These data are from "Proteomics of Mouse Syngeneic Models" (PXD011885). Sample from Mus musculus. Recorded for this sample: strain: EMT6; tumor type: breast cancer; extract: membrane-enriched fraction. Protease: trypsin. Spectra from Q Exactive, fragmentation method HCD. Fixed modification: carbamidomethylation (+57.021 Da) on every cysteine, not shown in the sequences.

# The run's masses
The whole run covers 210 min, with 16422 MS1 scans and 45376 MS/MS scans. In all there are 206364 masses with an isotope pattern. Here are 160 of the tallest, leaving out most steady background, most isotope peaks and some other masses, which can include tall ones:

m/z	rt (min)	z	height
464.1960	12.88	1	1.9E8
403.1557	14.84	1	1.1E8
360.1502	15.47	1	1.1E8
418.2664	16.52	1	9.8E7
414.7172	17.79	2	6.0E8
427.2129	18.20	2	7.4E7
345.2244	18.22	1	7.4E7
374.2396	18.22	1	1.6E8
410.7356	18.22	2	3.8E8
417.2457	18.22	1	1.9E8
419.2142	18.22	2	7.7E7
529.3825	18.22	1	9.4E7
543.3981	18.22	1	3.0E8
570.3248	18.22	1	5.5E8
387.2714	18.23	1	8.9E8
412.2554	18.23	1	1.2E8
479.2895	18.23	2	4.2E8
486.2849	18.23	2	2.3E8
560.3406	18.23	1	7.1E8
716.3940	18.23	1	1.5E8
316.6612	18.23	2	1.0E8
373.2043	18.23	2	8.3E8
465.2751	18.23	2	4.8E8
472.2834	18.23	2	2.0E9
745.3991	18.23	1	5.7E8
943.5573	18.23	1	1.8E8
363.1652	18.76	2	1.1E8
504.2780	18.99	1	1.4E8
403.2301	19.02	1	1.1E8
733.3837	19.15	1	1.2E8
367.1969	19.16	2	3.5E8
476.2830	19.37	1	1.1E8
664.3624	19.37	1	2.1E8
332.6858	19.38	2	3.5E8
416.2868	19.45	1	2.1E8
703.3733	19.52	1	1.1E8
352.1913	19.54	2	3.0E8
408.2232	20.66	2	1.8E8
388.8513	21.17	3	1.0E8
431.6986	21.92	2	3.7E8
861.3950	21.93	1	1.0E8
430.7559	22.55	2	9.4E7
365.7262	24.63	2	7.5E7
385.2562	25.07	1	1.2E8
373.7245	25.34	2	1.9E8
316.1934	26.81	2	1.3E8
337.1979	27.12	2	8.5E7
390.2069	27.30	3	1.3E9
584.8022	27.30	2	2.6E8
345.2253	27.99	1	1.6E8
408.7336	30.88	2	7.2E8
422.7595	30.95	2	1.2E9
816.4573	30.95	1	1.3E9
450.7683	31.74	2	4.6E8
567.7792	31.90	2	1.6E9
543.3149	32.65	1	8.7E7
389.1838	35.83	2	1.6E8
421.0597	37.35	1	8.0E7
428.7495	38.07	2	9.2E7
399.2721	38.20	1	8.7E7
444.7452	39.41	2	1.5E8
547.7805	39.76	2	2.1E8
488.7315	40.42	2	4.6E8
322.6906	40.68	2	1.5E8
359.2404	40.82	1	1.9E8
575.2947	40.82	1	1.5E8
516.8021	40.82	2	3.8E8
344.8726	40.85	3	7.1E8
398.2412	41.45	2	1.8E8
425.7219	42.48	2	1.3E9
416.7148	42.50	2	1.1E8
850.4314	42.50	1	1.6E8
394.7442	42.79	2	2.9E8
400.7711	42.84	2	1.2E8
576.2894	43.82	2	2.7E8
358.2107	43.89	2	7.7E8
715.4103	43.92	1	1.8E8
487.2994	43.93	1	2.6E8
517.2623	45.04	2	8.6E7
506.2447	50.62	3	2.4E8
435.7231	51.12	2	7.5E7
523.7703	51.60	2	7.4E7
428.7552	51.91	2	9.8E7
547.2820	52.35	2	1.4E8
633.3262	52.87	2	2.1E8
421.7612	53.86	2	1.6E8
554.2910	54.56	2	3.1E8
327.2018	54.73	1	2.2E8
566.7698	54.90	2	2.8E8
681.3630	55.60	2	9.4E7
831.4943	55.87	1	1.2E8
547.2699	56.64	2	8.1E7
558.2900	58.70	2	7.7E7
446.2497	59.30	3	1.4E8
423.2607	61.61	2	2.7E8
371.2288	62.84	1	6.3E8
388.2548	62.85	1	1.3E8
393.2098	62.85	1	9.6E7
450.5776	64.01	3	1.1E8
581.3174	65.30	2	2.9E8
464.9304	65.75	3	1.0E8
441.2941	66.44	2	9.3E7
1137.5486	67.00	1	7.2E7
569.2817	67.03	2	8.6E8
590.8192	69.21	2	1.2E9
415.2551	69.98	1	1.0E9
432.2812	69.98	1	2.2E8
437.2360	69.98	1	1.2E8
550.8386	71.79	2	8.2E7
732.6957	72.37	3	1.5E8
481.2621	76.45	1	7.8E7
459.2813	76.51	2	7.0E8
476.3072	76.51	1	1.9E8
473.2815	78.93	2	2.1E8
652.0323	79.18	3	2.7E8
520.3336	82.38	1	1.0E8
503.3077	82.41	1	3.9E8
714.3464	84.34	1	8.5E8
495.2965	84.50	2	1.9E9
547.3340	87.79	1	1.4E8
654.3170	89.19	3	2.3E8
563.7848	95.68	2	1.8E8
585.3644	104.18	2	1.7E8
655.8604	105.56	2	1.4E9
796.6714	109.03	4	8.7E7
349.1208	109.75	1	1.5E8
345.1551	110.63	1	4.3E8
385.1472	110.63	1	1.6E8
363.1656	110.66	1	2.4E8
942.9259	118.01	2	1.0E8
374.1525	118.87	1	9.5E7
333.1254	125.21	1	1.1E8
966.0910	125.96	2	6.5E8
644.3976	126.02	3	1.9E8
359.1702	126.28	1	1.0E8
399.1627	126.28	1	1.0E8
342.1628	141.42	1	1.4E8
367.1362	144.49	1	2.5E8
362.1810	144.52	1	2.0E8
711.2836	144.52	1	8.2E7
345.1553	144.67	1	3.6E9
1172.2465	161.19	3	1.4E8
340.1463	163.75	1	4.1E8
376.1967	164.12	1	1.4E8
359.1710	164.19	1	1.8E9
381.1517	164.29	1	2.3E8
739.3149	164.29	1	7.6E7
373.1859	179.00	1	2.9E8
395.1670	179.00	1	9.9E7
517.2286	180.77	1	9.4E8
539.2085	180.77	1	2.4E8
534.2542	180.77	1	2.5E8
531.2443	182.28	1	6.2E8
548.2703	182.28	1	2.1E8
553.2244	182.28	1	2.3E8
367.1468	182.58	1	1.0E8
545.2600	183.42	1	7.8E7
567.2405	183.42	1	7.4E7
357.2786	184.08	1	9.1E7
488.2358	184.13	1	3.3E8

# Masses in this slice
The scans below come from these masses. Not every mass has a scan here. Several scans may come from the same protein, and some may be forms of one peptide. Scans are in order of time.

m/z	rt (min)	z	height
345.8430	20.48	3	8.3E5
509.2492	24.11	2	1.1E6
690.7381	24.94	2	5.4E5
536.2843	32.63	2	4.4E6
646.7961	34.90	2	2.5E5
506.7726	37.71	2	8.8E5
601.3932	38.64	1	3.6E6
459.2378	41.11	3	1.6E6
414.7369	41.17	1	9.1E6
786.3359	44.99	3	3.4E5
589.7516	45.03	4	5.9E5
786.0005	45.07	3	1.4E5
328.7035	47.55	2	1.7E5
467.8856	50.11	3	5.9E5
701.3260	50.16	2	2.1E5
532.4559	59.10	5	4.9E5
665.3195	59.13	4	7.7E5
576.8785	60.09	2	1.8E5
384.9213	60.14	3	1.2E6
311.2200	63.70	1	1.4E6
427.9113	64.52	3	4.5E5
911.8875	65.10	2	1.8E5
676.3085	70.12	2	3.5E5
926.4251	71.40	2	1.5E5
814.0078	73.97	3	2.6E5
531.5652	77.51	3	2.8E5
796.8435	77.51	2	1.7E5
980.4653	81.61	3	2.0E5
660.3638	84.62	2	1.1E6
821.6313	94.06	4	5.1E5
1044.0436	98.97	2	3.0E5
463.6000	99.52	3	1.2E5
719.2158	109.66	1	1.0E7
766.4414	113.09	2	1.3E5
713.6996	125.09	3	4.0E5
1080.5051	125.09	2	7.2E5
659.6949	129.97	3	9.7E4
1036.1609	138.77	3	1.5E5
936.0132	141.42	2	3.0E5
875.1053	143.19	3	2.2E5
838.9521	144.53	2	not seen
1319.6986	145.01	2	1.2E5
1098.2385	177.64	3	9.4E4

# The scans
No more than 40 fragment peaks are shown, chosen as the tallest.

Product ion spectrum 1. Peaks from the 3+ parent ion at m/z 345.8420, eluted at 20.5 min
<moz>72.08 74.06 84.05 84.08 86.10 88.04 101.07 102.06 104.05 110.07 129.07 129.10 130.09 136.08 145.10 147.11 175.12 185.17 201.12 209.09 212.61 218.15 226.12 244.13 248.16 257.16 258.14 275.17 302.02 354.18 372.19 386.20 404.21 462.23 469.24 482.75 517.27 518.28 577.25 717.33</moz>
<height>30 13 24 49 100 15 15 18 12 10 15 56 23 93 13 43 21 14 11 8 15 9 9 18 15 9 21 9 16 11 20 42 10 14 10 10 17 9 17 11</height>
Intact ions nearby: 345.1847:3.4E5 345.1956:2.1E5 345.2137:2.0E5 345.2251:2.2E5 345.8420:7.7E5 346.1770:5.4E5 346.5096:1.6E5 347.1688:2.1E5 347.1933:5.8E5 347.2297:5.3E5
Interpretation: DKQPYEQK
P(correct): 99%
Runners-up: none close
Protein: High mobility group protein B2 (Hmgb2, P30681)
Interpreted peaks: 74.06 [y1++], 84.05 [imm. E-H2O], 84.08 [imm. K-NH3], 88.04 [a1], 101.07 [imm. Q], 102.06 [imm. E], 129.10 [y1-H2O], 130.09 [y1-NH3], 136.08 [imm. Y], 147.11 [y1], 226.12 [b2-H2O], 244.13 [b2], 257.16 [y2-H2O], 258.14 [y2-NH3], 275.17 [y2], 354.18 [b3-H2O], 372.19 [b3], 386.20 [y3-H2O], 404.21 [y3], 469.24 [b4], 517.27 [int(KQPY)]

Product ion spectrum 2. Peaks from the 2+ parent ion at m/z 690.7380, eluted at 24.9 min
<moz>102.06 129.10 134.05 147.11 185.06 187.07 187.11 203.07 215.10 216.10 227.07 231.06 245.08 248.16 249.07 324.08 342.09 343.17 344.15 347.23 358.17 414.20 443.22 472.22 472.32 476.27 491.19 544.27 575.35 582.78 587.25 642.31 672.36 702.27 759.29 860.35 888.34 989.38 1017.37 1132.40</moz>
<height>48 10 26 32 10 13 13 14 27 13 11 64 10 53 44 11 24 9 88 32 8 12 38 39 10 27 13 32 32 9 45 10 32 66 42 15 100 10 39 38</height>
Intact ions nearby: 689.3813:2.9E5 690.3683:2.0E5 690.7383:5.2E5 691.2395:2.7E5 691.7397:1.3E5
Interpretation: RDAEDDGEEDDD
P(correct): 99%
Runners-up: none close
Protein: Acidic leucine-rich nuclear phosphoprotein 32 family member E (Anp32e, P97822)
Interpreted peaks: 102.06 [imm. E], 134.05 [y1], 187.07 [int(DA)], 227.07 [int(ED-H2O)], 231.06 [y2-H2O], 245.08 [int(ED)], 249.07 [y2], 343.17 [b3], 472.22 [b4], 587.25 [b5], 702.27 [b6], 759.29 [b7], 860.35 [a8], 888.34 [b8], 989.38 [a9], 1017.37 [b9], 1132.40 [b10]

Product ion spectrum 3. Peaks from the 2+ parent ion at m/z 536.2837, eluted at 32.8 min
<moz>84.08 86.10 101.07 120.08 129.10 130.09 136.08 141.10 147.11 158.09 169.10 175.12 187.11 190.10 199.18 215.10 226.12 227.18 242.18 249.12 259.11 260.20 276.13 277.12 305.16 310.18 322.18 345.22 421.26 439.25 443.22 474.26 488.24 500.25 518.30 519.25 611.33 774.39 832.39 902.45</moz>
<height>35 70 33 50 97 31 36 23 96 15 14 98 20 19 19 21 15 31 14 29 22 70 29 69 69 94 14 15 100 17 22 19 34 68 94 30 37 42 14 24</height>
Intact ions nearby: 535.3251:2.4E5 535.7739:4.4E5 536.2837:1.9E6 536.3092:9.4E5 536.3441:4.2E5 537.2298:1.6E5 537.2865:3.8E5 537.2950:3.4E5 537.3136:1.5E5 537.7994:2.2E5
Interpretation: no peptide assigned

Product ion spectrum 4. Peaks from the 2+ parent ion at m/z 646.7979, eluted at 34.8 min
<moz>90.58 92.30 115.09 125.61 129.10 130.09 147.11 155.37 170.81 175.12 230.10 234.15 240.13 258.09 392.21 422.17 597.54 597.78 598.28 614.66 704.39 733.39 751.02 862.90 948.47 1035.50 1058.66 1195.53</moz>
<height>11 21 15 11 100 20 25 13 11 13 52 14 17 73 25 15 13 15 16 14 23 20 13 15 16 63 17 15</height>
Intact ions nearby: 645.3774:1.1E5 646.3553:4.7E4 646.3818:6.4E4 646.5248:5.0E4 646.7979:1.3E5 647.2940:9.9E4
Interpretation: PCSEDAAAVSASK
P(correct): 99%
Runners-up: none close
Protein: Deoxyuridine 5'-triphosphate nucleotidohydrolase (Dut, Q9CQ43)
Interpreted peaks: 129.10 [y1-H2O], 130.09 [y1-NH3], 147.11 [y1], 230.10 [a2], 234.15 [y2], 258.09 [b2], 392.21 [y4], 704.39 [y8], 948.47 [y10], 1035.50 [y11], 1195.53 [y12]

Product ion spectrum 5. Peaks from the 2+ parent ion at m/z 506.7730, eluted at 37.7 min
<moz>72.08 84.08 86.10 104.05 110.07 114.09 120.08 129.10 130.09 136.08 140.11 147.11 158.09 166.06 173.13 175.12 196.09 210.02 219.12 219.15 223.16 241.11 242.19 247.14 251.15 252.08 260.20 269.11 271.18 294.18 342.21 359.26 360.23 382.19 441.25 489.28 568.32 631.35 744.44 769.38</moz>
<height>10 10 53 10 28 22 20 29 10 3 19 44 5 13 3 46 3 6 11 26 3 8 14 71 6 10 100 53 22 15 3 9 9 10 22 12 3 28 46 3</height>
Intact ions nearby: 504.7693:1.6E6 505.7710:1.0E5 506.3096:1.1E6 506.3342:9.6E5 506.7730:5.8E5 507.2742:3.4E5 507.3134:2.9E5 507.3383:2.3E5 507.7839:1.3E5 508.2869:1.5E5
Interpretation: MHLSQIQR
P(correct): 70%
Runners-up: none close
Protein: Eukaryotic translation initiation factor 3 subunit A (Eif3a, P23116), if the peptide is right
Interpreted peaks: 86.10 [imm. L/I], 104.05 [imm. M], 110.07 [imm. H], 158.09 [y1-NH3], 175.12 [y1], 241.11 [a2], 269.11 [b2], 382.19 [b3], 441.25 [y7++], 631.35 [y5], 744.44 [y6]

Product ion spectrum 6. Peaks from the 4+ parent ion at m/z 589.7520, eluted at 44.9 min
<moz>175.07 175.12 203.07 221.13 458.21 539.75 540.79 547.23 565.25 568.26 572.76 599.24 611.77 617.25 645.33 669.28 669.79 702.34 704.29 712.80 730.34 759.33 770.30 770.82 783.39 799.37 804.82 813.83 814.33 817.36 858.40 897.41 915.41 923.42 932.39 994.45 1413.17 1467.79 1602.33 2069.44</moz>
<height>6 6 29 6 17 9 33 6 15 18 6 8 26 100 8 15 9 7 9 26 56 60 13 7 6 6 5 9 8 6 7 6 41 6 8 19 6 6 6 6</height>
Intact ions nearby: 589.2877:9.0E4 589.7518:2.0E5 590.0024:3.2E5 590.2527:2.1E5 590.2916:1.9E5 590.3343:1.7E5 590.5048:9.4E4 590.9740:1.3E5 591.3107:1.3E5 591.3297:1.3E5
Interpretation: ERDSELSDSDSGYGVGHSESDK
P(correct): 99%
Runners-up: none close
Protein: E3 ubiquitin-protein ligase UHRF1 (Uhrf1, Q8VDF2)
Interpreted peaks: 175.07 [int(DS-CO)], 203.07 [int(DS)], 458.21 [y9++], 539.75 [y10++], 547.23 [y5-H2O], 565.25 [y5], 568.26 [y11++], 599.24 [b5-H2O], 611.77 [y12++], 617.25 [b5], 669.28 [y13++], 704.29 [y14-NH3++], 712.80 [y14++], 730.34 [b6], 759.33 [y7], 770.30 [y15++], 799.37 [b7-H2O], 804.82 [y16-H2O++], 813.83 [y16++], 817.36 [b7], 858.40 [y8], 897.41 [y9-H2O], 915.41 [y9], 932.39 [b8]

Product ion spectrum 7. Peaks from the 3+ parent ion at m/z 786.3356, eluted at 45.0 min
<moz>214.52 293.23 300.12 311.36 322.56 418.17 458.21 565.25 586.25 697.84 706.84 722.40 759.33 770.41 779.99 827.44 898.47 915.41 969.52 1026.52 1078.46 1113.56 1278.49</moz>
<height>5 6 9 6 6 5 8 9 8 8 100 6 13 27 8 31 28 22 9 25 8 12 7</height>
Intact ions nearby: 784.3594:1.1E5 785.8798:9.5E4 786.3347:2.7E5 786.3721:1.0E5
Interpretation: ERDSELSDSDSGYGVGHSESDK isolated at M+1
P(correct): 60%
Runners-up: none close
Protein: E3 ubiquitin-protein ligase UHRF1 (Uhrf1, Q8VDF2), if the peptide is right
Interpreted peaks: 300.12 [b5-H2O++], 458.21 [y9++], 565.25 [y5], 759.33 [y7], 779.99 [precursor-H2O+++], 915.41 [y9], 1078.46 [y10], 1278.49 [b12]

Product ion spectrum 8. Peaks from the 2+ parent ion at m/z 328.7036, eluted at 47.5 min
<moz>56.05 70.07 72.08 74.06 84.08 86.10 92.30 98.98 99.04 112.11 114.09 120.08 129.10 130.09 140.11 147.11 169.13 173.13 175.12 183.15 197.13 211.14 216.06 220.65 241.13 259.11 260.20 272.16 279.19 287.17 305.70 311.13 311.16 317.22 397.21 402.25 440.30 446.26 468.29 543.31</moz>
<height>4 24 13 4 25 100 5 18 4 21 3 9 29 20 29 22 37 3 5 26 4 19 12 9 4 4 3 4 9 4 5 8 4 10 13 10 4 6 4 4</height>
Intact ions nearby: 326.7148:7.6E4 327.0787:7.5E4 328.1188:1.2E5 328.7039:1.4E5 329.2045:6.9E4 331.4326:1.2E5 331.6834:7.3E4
Interpretation: LPGLSAV
P(correct): 80%
Runners-up: none close
Protein: Aryl-hydrocarbon receptor (Ahr, A0A0B4J1L1), if the peptide is right
Interpreted peaks: 70.07 [imm. P], 72.08 [imm. V], 86.10 [imm. L/I], 183.15 [a2], 211.14 [b2], 272.16 [int(LSA)], 446.26 [y5], 543.31 [y6]

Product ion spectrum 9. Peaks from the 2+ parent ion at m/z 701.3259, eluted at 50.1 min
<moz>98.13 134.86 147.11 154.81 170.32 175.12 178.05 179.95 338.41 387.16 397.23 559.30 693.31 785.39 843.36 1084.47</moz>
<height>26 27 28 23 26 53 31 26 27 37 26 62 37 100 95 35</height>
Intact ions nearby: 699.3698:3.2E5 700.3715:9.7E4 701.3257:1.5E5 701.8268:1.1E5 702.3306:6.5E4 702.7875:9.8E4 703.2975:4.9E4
Interpretation: RDDTEPEPWTR
P(correct): 90%
Runners-up: none close
Protein: E3 ubiquitin-protein ligase UHRF1 (Uhrf1, Q8VDF2)
Interpreted peaks: 175.12 [y1], 387.16 [b3], 559.30 [y4], 785.39 [y6], 843.36 [b7]

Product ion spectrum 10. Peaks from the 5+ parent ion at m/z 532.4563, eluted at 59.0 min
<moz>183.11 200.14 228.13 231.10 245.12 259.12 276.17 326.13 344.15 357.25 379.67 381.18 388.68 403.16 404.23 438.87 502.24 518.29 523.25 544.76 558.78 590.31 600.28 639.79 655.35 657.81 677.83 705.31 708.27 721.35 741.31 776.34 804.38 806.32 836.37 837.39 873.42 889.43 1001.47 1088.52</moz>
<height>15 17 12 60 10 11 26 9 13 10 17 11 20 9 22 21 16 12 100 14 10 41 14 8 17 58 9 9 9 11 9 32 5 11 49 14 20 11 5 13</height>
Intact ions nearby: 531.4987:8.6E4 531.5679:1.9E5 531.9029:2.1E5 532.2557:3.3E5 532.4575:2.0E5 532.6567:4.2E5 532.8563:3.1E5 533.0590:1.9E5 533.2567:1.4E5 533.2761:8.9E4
Interpretation: HHNQSTAINLNNPESQSMHLETR
P(correct): 99%
Runners-up: none close
Protein: Eukaryotic translation initiation factor 3 subunit A (Eif3a, P23116)
Interpreted peaks: 200.14 [int(IN-CO)], 228.13 [int(IN)], 231.10 [int(ET)], 259.12 [b4++], 276.17 [y2], 344.15 [b6-H2O++], 379.67 [b7-H2O++], 388.68 [b7++], 438.87 [y11+++], 502.24 [b9++], 518.29 [y4], 544.76 [y9++], 558.78 [b10++], 600.28 [y10-H2O++], 655.35 [y5], 657.81 [y11++], 705.31 [b6], 721.35 [b13++], 776.34 [b7], 873.42 [y7], 889.43 [b8], 1088.52 [y9]

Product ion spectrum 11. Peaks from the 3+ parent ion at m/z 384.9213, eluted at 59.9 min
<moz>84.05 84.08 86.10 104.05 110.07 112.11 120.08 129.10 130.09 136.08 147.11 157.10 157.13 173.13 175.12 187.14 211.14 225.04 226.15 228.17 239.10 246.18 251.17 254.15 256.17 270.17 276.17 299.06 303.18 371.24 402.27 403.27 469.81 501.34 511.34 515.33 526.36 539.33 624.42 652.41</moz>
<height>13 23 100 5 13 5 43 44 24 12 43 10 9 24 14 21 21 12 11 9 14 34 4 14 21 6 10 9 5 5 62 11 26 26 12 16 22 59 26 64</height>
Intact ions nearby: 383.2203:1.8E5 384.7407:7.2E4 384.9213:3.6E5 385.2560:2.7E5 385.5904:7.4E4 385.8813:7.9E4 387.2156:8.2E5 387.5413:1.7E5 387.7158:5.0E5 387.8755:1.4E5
Interpretation: TLRPALVGVVK
P(correct): 99%
Runners-up: none close
Protein: GrpE protein homolog 1, mitochondrial (Grpel1, Q99LP6)
Interpreted peaks: 84.08 [imm. K-NH3], 86.10 [imm. L/I], 129.10 [y1-H2O], 130.09 [y1-NH3], 147.11 [y1], 157.10 [int(VG)], 173.13 [y3++], 187.14 [a2], 228.17 [y2-H2O], 246.18 [y2], 251.17 [y5++], 256.17 [int(VGV)], 270.17 [b5++], 371.24 [b3], 402.27 [y4], 469.81 [y9++], 501.34 [y5], 511.34 [a5], 526.36 [y10++], 539.33 [b5], 624.42 [a6], 652.41 [b6]

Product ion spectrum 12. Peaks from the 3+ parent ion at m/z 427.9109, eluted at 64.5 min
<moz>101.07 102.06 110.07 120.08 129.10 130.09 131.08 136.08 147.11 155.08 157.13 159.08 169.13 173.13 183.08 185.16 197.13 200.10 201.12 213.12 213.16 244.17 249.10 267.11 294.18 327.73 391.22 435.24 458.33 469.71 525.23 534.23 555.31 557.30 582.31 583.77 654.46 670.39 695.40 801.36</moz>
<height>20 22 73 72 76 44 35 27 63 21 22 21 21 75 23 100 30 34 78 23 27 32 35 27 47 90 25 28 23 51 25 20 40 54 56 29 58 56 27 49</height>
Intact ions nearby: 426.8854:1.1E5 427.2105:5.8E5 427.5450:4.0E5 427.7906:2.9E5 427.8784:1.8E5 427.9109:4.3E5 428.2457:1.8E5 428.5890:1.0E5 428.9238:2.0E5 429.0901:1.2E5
Interpretation: EAVIAQISSHVK
P(correct): 90%
Runners-up: none close
Protein: Disintegrin and metalloproteinase domain-containing protein 10 (Adam10, O35598)
Interpreted peaks: 101.07 [imm. Q], 102.06 [a1], 110.07 [imm. H], 129.10 [y1-H2O], 130.09 [y1-NH3], 147.11 [y1], 183.08 [b2-H2O], 391.22 [y7-NH3++], 435.24 [y8++], 557.30 [y5], 670.39 [y6]

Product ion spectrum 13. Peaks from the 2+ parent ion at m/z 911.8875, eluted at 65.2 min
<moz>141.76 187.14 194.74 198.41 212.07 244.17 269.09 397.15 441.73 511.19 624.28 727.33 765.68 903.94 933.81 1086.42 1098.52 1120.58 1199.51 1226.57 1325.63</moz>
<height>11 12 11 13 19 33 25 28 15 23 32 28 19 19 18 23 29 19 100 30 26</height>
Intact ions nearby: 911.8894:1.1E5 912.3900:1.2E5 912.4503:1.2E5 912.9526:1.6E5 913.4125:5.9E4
Interpretation: N[-17.0265]NGQNLDEDLGHCEPK
P(correct): 15%
Runners-up: NN[-17.0265]GQNLDEDLGHCEPK - 15%
Protein: GrpE protein homolog 1, mitochondrial (Grpel1, Q99LP6), if the peptide is right
Interpreted peaks, taking the likeliest candidate: 212.07 [b2], 244.17 [y2], 269.09 [b3], 397.15 [b4], 511.19 [b5], 624.28 [b6], 727.33 [y6], 1199.51 [y10]

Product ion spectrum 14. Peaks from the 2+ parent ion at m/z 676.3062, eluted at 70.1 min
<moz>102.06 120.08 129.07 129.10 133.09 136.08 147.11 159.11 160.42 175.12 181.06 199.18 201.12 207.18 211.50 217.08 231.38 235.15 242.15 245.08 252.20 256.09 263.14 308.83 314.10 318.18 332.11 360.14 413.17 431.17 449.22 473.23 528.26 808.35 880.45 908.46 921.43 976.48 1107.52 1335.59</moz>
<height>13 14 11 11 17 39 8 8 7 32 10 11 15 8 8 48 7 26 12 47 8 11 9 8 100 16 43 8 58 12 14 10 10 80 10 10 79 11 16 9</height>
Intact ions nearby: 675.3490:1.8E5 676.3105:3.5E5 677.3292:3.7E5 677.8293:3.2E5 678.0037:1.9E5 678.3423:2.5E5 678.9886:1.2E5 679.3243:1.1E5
Interpretation: DESVITEEMNGK
P(correct): 99%
Runners-up: none close
Protein: Band 4.1-like protein 2 (Epb41l2, O70318)
Interpreted peaks: 102.06 [imm. E], 129.10 [y1-H2O], 147.11 [y1], 217.08 [a2], 245.08 [b2], 314.10 [b3-H2O], 318.18 [y3], 332.11 [b3], 360.14 [int(TEE)], 413.17 [b4-H2O], 431.17 [b4], 449.22 [y4], 808.35 [y7], 921.43 [y8]

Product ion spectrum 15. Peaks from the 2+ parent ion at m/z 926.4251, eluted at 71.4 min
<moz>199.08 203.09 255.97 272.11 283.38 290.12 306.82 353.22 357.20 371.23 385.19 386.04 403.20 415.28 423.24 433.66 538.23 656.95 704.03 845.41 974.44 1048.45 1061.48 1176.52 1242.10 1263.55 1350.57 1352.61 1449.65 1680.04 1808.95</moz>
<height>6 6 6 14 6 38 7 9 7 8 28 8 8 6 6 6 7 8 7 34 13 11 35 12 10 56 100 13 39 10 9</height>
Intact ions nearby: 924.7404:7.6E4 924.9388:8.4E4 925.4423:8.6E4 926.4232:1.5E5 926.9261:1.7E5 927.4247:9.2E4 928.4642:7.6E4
Interpretation: AMSLVSSDSEGEQNELR
P(correct): 99%
Runners-up: none close
Protein: Inositol 1,4,5-trisphosphate-gated calcium channel ITPR1 (Itpr1, P11881)
Interpreted peaks: 203.09 [b2], 272.11 [b3-H2O], 290.12 [b3], 385.19 [b4-H2O], 403.20 [b4], 845.41 [y7], 974.44 [y8], 1061.48 [y9], 1176.52 [y10], 1263.55 [y11], 1350.57 [y12], 1449.65 [y13]

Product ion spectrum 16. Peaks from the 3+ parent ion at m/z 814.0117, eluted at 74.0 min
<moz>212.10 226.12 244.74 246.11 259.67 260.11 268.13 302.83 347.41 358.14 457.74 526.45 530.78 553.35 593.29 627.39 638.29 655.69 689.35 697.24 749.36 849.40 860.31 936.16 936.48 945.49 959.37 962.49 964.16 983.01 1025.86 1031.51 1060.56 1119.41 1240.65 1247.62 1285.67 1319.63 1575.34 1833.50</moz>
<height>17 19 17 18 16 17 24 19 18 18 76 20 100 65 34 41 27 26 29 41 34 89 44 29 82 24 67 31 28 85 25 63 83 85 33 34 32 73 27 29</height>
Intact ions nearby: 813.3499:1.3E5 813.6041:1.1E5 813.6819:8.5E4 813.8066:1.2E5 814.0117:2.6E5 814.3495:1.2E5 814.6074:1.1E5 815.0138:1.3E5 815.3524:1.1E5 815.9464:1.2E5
Interpretation: HEDGEEYVCPMELGQASGSSQK isolated at M+2
P(correct): 90%
Runners-up: none close
Protein: Liprin-beta-1 (Ppfibp1, Q8C8U0)
Interpreted peaks: 593.29 [y6], 697.24 [b6], 849.40 [y9], 860.31 [b7], 959.37 [b8], 962.49 [y10], 1119.41 [b9], 1319.63 [y13]

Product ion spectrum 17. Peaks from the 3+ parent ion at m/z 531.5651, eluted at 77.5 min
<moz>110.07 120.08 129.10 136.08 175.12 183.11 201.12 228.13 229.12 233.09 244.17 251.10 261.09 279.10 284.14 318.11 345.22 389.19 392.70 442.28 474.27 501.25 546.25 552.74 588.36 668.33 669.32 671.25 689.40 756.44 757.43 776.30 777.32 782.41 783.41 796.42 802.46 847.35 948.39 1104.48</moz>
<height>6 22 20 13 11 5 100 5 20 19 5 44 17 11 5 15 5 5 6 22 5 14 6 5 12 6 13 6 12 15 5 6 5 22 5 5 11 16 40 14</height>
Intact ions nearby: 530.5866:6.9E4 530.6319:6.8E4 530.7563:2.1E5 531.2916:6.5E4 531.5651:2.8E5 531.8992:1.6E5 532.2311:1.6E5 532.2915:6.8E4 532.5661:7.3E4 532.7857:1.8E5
Interpretation: DIMEGVTADDHMMK
P(correct): 90%
Runners-up: none close
Protein: DBIRD complex subunit ZNF326 (Znf326, O88291)
Interpreted peaks: 110.07 [imm. H], 129.10 [y1-H2O], 201.12 [a2], 229.12 [b2], 318.11 [int(MEG)], 546.25 [y4], 552.74 [y10++], 776.30 [y6], 847.35 [y7], 948.39 [y8], 1104.48 [y10]

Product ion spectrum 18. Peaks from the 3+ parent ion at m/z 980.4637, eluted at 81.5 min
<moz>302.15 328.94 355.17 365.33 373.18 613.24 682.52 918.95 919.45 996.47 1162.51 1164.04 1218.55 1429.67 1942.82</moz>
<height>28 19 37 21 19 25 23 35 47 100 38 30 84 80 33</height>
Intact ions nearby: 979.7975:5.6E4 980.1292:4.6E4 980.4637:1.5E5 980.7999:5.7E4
Interpretation: VSWIQGEGEDPCVEAVGKPGGPQNPDSK isolated at M+2
P(correct): 60%
Runners-up: none close
Protein: Hexosyltransferase (mKIAA1402, Q80TE1), if the peptide is right
Interpreted peaks: 355.17 [b3-H2O], 373.18 [b3], 918.95 [y18++], 919.45 [y18++ M+1], 996.47 [y10], 1162.51 [y23++]

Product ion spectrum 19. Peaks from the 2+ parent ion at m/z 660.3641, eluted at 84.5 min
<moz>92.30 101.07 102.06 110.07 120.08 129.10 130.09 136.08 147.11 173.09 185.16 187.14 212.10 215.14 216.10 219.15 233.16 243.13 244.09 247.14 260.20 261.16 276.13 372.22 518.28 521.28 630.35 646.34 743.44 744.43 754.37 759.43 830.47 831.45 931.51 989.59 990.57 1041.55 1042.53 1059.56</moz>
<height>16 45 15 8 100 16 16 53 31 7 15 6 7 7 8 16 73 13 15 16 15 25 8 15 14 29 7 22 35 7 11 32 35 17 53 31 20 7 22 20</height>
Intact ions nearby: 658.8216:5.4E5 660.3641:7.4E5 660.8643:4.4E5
Interpretation: LFQTALQEEIK
P(correct): 99%
Runners-up: none close
Protein: Ras GTPase-activating-like protein IQGAP1 (Iqgap1, Q9JKF1)
Interpreted peaks: 101.07 [imm. Q], 102.06 [imm. E], 120.08 [imm. F], 129.10 [y1-H2O], 130.09 [y1-NH3], 147.11 [y1], 173.09 [int(TA)], 215.14 [int(EI-CO)], 233.16 [a2], 243.13 [int(EI)], 260.20 [y2], 261.16 [b2], 276.13 [int(FQ)], 518.28 [y4], 521.28 [y9-H2O++], 646.34 [y5], 759.43 [y6], 830.47 [y7], 931.51 [y8], 1041.55 [y9-H2O]

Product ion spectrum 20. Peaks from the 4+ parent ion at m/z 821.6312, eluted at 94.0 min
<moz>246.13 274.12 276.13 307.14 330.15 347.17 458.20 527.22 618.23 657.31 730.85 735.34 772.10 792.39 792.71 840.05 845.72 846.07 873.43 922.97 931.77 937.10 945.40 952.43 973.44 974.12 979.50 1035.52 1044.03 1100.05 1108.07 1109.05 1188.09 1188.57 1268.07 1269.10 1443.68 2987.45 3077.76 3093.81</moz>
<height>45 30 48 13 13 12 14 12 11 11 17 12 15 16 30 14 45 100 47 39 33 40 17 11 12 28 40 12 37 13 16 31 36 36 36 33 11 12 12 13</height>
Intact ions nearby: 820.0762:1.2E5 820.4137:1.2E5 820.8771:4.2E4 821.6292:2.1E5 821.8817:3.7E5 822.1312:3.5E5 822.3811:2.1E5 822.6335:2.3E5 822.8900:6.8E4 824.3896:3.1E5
Interpretation: EAFQCICCQELVFRPVTTVCQHNVCK
P(correct): 90%
Runners-up: none close
Protein: E3 ubiquitin-protein ligase UHRF1 (Uhrf1, Q8VDF2)
Interpreted peaks: 307.14 [y2], 330.15 [b3-H2O], 347.17 [int(AFQ)], 458.20 [b4-H2O], 618.23 [b5-H2O], 657.31 [y5], 792.39 [y19+++], 792.71 [y19+++ M+1], 845.72 [y20+++], 846.07 [y20+++ M+1], 873.43 [y14++], 922.97 [y15++], 945.40 [y7], 979.50 [y16++], 1035.52 [y17-NH3++], 1044.03 [y17++], 1108.07 [y18++], 1188.09 [y19++], 1268.07 [y20++]

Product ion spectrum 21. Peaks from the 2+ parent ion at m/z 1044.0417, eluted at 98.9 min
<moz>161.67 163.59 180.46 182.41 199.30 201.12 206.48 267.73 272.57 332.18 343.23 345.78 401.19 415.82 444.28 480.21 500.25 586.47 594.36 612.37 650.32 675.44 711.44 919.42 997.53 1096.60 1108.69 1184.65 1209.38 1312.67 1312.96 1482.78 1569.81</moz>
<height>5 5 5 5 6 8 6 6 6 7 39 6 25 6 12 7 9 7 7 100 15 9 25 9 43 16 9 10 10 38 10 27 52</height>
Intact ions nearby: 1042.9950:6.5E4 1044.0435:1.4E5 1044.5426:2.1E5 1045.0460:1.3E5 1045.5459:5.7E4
Interpretation: SLMSVSGIESVNGDVPATPVK
P(correct): 99%
Runners-up: none close
Protein: RELT-like protein 1 (Rell1, Q8K2J7)
Interpreted peaks: 201.12 [b2], 343.23 [y3], 401.19 [b4-H2O], 444.28 [y4], 500.25 [b5-H2O], 594.36 [y6-H2O], 612.37 [y6], 711.44 [y7], 997.53 [y10], 1096.60 [y11], 1312.67 [y13], 1482.78 [y15], 1569.81 [y16]

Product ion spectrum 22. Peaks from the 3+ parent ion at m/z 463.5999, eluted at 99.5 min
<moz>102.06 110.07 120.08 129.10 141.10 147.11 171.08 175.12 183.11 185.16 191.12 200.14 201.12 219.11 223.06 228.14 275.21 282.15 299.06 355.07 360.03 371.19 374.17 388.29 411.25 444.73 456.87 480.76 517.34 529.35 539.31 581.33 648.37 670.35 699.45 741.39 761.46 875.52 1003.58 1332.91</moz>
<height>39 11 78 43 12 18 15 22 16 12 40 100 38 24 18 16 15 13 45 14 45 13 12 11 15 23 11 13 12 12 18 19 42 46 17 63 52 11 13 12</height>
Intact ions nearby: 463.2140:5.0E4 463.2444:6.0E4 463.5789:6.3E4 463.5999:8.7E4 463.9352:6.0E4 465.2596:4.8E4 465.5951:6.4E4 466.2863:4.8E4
Interpretation: NIASEIIMEIKK
P(correct): 99%
Runners-up: none close
Protein: Endothelin-converting enzyme 1 (Ece1, Q4PZA2)
Interpreted peaks: 102.06 [imm. E], 129.10 [y1-H2O], 147.11 [y1], 200.14 [a2], 228.14 [b2], 275.21 [y2], 374.17 [int(IME)], 388.29 [y3], 517.34 [y4], 581.33 [y10++], 648.37 [y5], 761.46 [y6], 1003.58 [y8]

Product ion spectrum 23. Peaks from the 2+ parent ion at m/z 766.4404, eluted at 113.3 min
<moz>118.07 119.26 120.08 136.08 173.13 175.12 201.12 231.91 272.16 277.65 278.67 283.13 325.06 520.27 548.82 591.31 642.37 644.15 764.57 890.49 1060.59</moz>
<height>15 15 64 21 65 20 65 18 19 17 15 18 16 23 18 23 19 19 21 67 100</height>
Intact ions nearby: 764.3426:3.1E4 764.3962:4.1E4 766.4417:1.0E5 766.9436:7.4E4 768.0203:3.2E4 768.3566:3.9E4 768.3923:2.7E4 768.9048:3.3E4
Interpretation: SLASLGLSLVASGGTAK
P(correct): 90%
Runners-up: none close
Protein: Bifunctional purine biosynthesis protein ATIC (Atic, Q9CWJ9)
Interpreted peaks: 173.13 [a2], 201.12 [b2], 272.16 [b3], 520.27 [y6], 591.31 [y7], 890.49 [y10], 1060.59 [y12]

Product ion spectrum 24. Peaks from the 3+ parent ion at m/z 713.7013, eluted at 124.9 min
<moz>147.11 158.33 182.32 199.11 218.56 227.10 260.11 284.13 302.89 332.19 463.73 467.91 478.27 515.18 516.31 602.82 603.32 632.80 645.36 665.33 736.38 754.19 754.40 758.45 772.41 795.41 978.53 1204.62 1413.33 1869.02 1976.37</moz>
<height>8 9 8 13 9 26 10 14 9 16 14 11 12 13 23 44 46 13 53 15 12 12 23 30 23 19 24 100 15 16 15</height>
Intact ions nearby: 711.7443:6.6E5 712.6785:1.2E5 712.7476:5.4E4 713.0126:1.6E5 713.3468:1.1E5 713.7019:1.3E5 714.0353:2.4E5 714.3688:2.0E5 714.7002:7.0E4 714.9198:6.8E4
Interpretation: QLGLTMQYPEGYLEALANK
P(correct): 90%
Runners-up: none close
Protein: E3 ubiquitin-protein ligase UHRF1 (Uhrf1, Q8VDF2)
Interpreted peaks: 147.11 [y1], 199.11 [int(PE-CO)], 227.10 [int(PE)], 260.11 [int(MQ)], 284.13 [int(PEG)], 332.19 [y3], 516.31 [y5], 602.82 [y11++], 603.32 [y11++ M+1], 645.36 [y6], 754.40 [b7-H2O], 758.45 [y7], 772.41 [b7], 978.53 [y9], 1204.62 [y11]

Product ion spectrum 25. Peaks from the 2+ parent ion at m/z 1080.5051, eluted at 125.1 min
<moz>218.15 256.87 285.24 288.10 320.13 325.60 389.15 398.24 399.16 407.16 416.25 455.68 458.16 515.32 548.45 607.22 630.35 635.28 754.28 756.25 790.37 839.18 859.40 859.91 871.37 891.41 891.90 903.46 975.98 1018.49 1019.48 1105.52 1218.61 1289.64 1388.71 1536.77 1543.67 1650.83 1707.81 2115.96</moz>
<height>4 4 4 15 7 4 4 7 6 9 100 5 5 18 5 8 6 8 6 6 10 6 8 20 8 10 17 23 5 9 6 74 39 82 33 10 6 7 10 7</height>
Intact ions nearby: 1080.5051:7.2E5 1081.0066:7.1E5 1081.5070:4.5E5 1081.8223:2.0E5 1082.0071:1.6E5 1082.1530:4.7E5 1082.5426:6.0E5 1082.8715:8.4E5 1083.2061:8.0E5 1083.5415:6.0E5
Interpretation: MSSFGDFVALSDICDVPTAK
P(correct): 99%
Runners-up: none close
Protein: Bifunctional purine biosynthesis protein ATIC (Atic, Q9CWJ9)
Interpreted peaks: 218.15 [y2], 288.10 [b3-H2O], 320.13 [int(FGD)], 389.15 [int(DIC)], 398.24 [y4-H2O], 416.25 [y4], 515.32 [y5], 607.22 [b6-H2O], 630.35 [y6], 754.28 [b7-H2O], 790.37 [y7], 871.37 [b8], 903.46 [y8], 1018.49 [y9], 1105.52 [y10], 1218.61 [y11], 1289.64 [y12], 1388.71 [y13], 1650.83 [y15], 1707.81 [y16]

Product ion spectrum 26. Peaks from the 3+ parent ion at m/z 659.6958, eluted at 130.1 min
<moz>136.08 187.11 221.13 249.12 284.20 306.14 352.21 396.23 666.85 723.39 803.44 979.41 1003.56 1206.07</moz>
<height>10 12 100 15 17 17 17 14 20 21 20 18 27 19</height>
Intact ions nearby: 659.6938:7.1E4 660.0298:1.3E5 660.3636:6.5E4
Interpretation: TFGLILDDVSLTHLTFGK
P(correct): 90%
Runners-up: none close
Protein: Prohibitin 1 (Phb1, P67778)
Interpreted peaks: 187.11 [y2-NH3], 221.13 [a2], 249.12 [b2], 284.20 [int(GLI)], 306.14 [b3], 666.85 [y12++], 723.39 [y13++], 803.44 [y7], 1003.56 [y9]

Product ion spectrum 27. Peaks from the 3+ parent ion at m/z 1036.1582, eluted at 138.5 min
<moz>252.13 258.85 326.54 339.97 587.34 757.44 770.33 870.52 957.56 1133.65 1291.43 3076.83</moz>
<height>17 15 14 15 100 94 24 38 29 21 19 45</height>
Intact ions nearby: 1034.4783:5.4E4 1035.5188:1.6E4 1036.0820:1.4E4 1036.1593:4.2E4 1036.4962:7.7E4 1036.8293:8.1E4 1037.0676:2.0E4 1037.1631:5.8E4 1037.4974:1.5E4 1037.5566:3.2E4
Interpretation: DLSDFPSLENGTGTNDEDELSLGLPTELK
P(correct): 60%
Runners-up: none close
Protein: Reticulophagy regulator 1 (Retreg1, Q8VE91), if the peptide is right
Interpreted peaks: 587.34 [y5], 757.44 [y7], 870.52 [y8], 957.56 [y9]

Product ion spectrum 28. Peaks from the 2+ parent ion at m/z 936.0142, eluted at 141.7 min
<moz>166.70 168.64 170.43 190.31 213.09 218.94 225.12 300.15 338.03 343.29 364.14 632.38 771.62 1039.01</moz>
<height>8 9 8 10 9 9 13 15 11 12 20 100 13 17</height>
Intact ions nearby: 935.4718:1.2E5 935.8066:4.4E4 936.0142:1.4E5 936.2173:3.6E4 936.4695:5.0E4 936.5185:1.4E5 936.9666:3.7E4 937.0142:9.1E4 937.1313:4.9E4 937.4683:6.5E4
Interpretation: ELGLAEGDIIDIPQLFK
P(correct): 60%
Runners-up: none close
Protein: Protein-arginine deiminase type-4 (Padi4, Q9Z183) (or a close relative), if the peptide is right
Interpreted peaks: 225.12 [b2-H2O], 300.15 [b3], 632.38 [y5]

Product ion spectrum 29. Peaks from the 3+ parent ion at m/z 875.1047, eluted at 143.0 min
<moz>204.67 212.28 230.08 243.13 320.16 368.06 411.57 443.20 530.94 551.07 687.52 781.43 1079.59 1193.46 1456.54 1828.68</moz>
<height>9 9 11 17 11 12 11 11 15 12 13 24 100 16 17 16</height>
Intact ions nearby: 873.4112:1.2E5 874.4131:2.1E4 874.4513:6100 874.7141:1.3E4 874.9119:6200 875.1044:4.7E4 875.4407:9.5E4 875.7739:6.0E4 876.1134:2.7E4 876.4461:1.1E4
Interpretation: IELNDSINENSDTVGQIVQYIMK
P(correct): 60%
Runners-up: none close
Protein: RELT-like protein 1 (Rell1, Q8K2J7), if the peptide is right
Interpreted peaks: 230.08 [int(ND)], 243.13 [b2], 781.43 [y6], 1079.59 [y9]

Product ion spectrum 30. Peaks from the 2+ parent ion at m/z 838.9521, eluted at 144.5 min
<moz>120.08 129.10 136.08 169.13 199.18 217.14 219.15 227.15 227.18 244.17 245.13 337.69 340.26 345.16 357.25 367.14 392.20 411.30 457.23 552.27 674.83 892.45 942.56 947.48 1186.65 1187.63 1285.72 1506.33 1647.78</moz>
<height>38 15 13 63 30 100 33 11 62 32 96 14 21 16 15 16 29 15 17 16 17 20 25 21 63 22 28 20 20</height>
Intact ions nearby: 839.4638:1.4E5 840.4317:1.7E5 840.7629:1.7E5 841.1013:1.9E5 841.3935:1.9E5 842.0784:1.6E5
Interpretation: IMFVDEVLMIELPK
P(correct): 99%
Runners-up: none close
Protein: E3 ubiquitin-protein ligase UHRF1 (Uhrf1, Q8VDF2)
Interpreted peaks: 120.08 [imm. F], 129.10 [y1-H2O], 217.14 [a2], 244.17 [y2], 245.13 [b2], 357.25 [y3], 392.20 [b3], 457.23 [int(DEVL)], 942.56 [y8], 947.48 [b8], 1186.65 [y10], 1285.72 [y11]

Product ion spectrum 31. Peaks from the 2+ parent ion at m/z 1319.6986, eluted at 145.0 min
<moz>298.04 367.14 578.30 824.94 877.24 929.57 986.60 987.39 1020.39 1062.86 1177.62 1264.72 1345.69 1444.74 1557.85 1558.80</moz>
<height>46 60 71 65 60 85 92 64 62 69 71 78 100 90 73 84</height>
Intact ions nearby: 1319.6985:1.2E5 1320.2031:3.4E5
Interpretation: TYALFIGDTVLVDEDGPATILTSVK
P(correct): 60%
Runners-up: none close
Protein: FACT complex subunit SPT16 (Supt16h, Q920B9), if the peptide is right
Interpreted peaks: 578.30 [b5-H2O], 929.57 [y9], 986.60 [y10], 1345.69 [y13], 1444.74 [y14], 1557.85 [y15]

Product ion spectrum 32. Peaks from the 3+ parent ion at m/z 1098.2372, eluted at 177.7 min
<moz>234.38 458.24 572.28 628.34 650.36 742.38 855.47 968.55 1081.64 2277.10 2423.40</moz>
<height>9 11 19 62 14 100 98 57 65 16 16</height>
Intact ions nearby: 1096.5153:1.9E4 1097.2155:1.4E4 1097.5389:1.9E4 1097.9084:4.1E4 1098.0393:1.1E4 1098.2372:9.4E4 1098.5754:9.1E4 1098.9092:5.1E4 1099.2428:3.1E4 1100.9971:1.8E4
Interpretation: SIAWNPNPTICLVAAAMDDAVLLLNPALGDR isolated at M+1
P(correct): 55%
Runners-up: none close
Protein: Ribosome biogenesis protein BOP1 (Bop1, P97452), if the peptide is right
Interpreted peaks: 458.24 [b4], 572.28 [b5], 628.34 [y6], 742.38 [y7], 855.47 [y8], 968.55 [y9], 1081.64 [y10]

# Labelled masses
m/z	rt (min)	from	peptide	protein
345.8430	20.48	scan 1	DKQPYEQK	Hmgb2
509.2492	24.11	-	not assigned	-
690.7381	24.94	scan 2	RDAEDDGEEDDD	Anp32e
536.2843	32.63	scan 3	not assigned	-
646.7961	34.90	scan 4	PCSEDAAAVSASK	Dut
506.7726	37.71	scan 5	MHLSQIQR (uncertain)	Eif3a, if the peptide is right
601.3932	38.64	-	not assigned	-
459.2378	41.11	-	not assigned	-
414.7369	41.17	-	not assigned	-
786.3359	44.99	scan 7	ERDSELSDSDSGYGVGHSESDK isolated at M+1 (uncertain)	Uhrf1, if the peptide is right
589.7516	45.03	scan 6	ERDSELSDSDSGYGVGHSESDK	Uhrf1
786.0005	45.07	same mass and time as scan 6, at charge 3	ERDSELSDSDSGYGVGHSESDK	Uhrf1
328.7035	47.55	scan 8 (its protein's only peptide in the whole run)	LPGLSAV (uncertain)	Ahr, if the peptide is right (rests on one peptide)
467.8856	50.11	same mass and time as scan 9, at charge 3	RDDTEPEPWTR	Uhrf1
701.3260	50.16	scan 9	RDDTEPEPWTR	Uhrf1
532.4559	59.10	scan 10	HHNQSTAINLNNPESQSMHLETR	Eif3a
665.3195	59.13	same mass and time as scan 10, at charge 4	HHNQSTAINLNNPESQSMHLETR	Eif3a
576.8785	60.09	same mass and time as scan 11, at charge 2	TLRPALVGVVK	Grpel1
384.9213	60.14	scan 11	TLRPALVGVVK	Grpel1
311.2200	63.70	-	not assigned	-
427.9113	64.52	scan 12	EAVIAQISSHVK	Adam10
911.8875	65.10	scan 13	N[-17.0265]NGQNLDEDLGHCEPK (only a guess)	Grpel1, if the peptide is right
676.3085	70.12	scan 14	DESVITEEMNGK	Epb41l2
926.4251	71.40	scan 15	AMSLVSSDSEGEQNELR	Itpr1
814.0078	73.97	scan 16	HEDGEEYVCPMELGQASGSSQK isolated at M+2	Ppfibp1
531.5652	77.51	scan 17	DIMEGVTADDHMMK	Znf326
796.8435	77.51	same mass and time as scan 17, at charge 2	DIMEGVTADDHMMK	Znf326
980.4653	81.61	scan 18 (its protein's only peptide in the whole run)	VSWIQGEGEDPCVEAVGKPGGPQNPDSK isolated at M+2 (uncertain)	Hexosyltransferase (Q80TE1), if the peptide is right (rests on one peptide)
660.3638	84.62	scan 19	LFQTALQEEIK	Iqgap1
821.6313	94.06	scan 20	EAFQCICCQELVFRPVTTVCQHNVCK	Uhrf1
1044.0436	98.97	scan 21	SLMSVSGIESVNGDVPATPVK	Rell1
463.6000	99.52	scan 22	NIASEIIMEIKK	Ece1
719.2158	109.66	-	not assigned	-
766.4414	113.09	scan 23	SLASLGLSLVASGGTAK	Atic
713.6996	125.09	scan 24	QLGLTMQYPEGYLEALANK	Uhrf1
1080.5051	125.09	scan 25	MSSFGDFVALSDICDVPTAK	Atic
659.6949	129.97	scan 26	TFGLILDDVSLTHLTFGK	Phb1
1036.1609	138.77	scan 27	DLSDFPSLENGTGTNDEDELSLGLPTELK (uncertain)	Retreg1, if the peptide is right
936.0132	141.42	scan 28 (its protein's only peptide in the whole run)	ELGLAEGDIIDIPQLFK (uncertain)	Padi4 (or a close relative), if the peptide is right (rests on one peptide)
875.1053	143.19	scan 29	IELNDSINENSDTVGQIVQYIMK (uncertain)	Rell1, if the peptide is right
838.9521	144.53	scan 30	IMFVDEVLMIELPK	Uhrf1
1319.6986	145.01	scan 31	TYALFIGDTVLVDEDGPATILTSVK (uncertain)	Supt16h, if the peptide is right
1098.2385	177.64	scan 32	SIAWNPNPTICLVAAAMDDAVLLLNPALGDR isolated at M+1 (uncertain)	Bop1, if the peptide is right

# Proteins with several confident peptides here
- Scans 6, 9, 20, 24 and 30: 5 peptides of E3 ubiquitin-protein ligase UHRF1 (Uhrf1, Q8VDF2). These scans cover residues 85-106, 268-281, 586-596, 604-622 and 709-734 of its 782 residues. Scan 7 may belong here too.
- Scans 23 and 25: 2 peptides of Bifunctional purine biosynthesis protein ATIC (Atic, Q9CWJ9). These scans cover residues 23-39 and 312-331 of its 592 residues.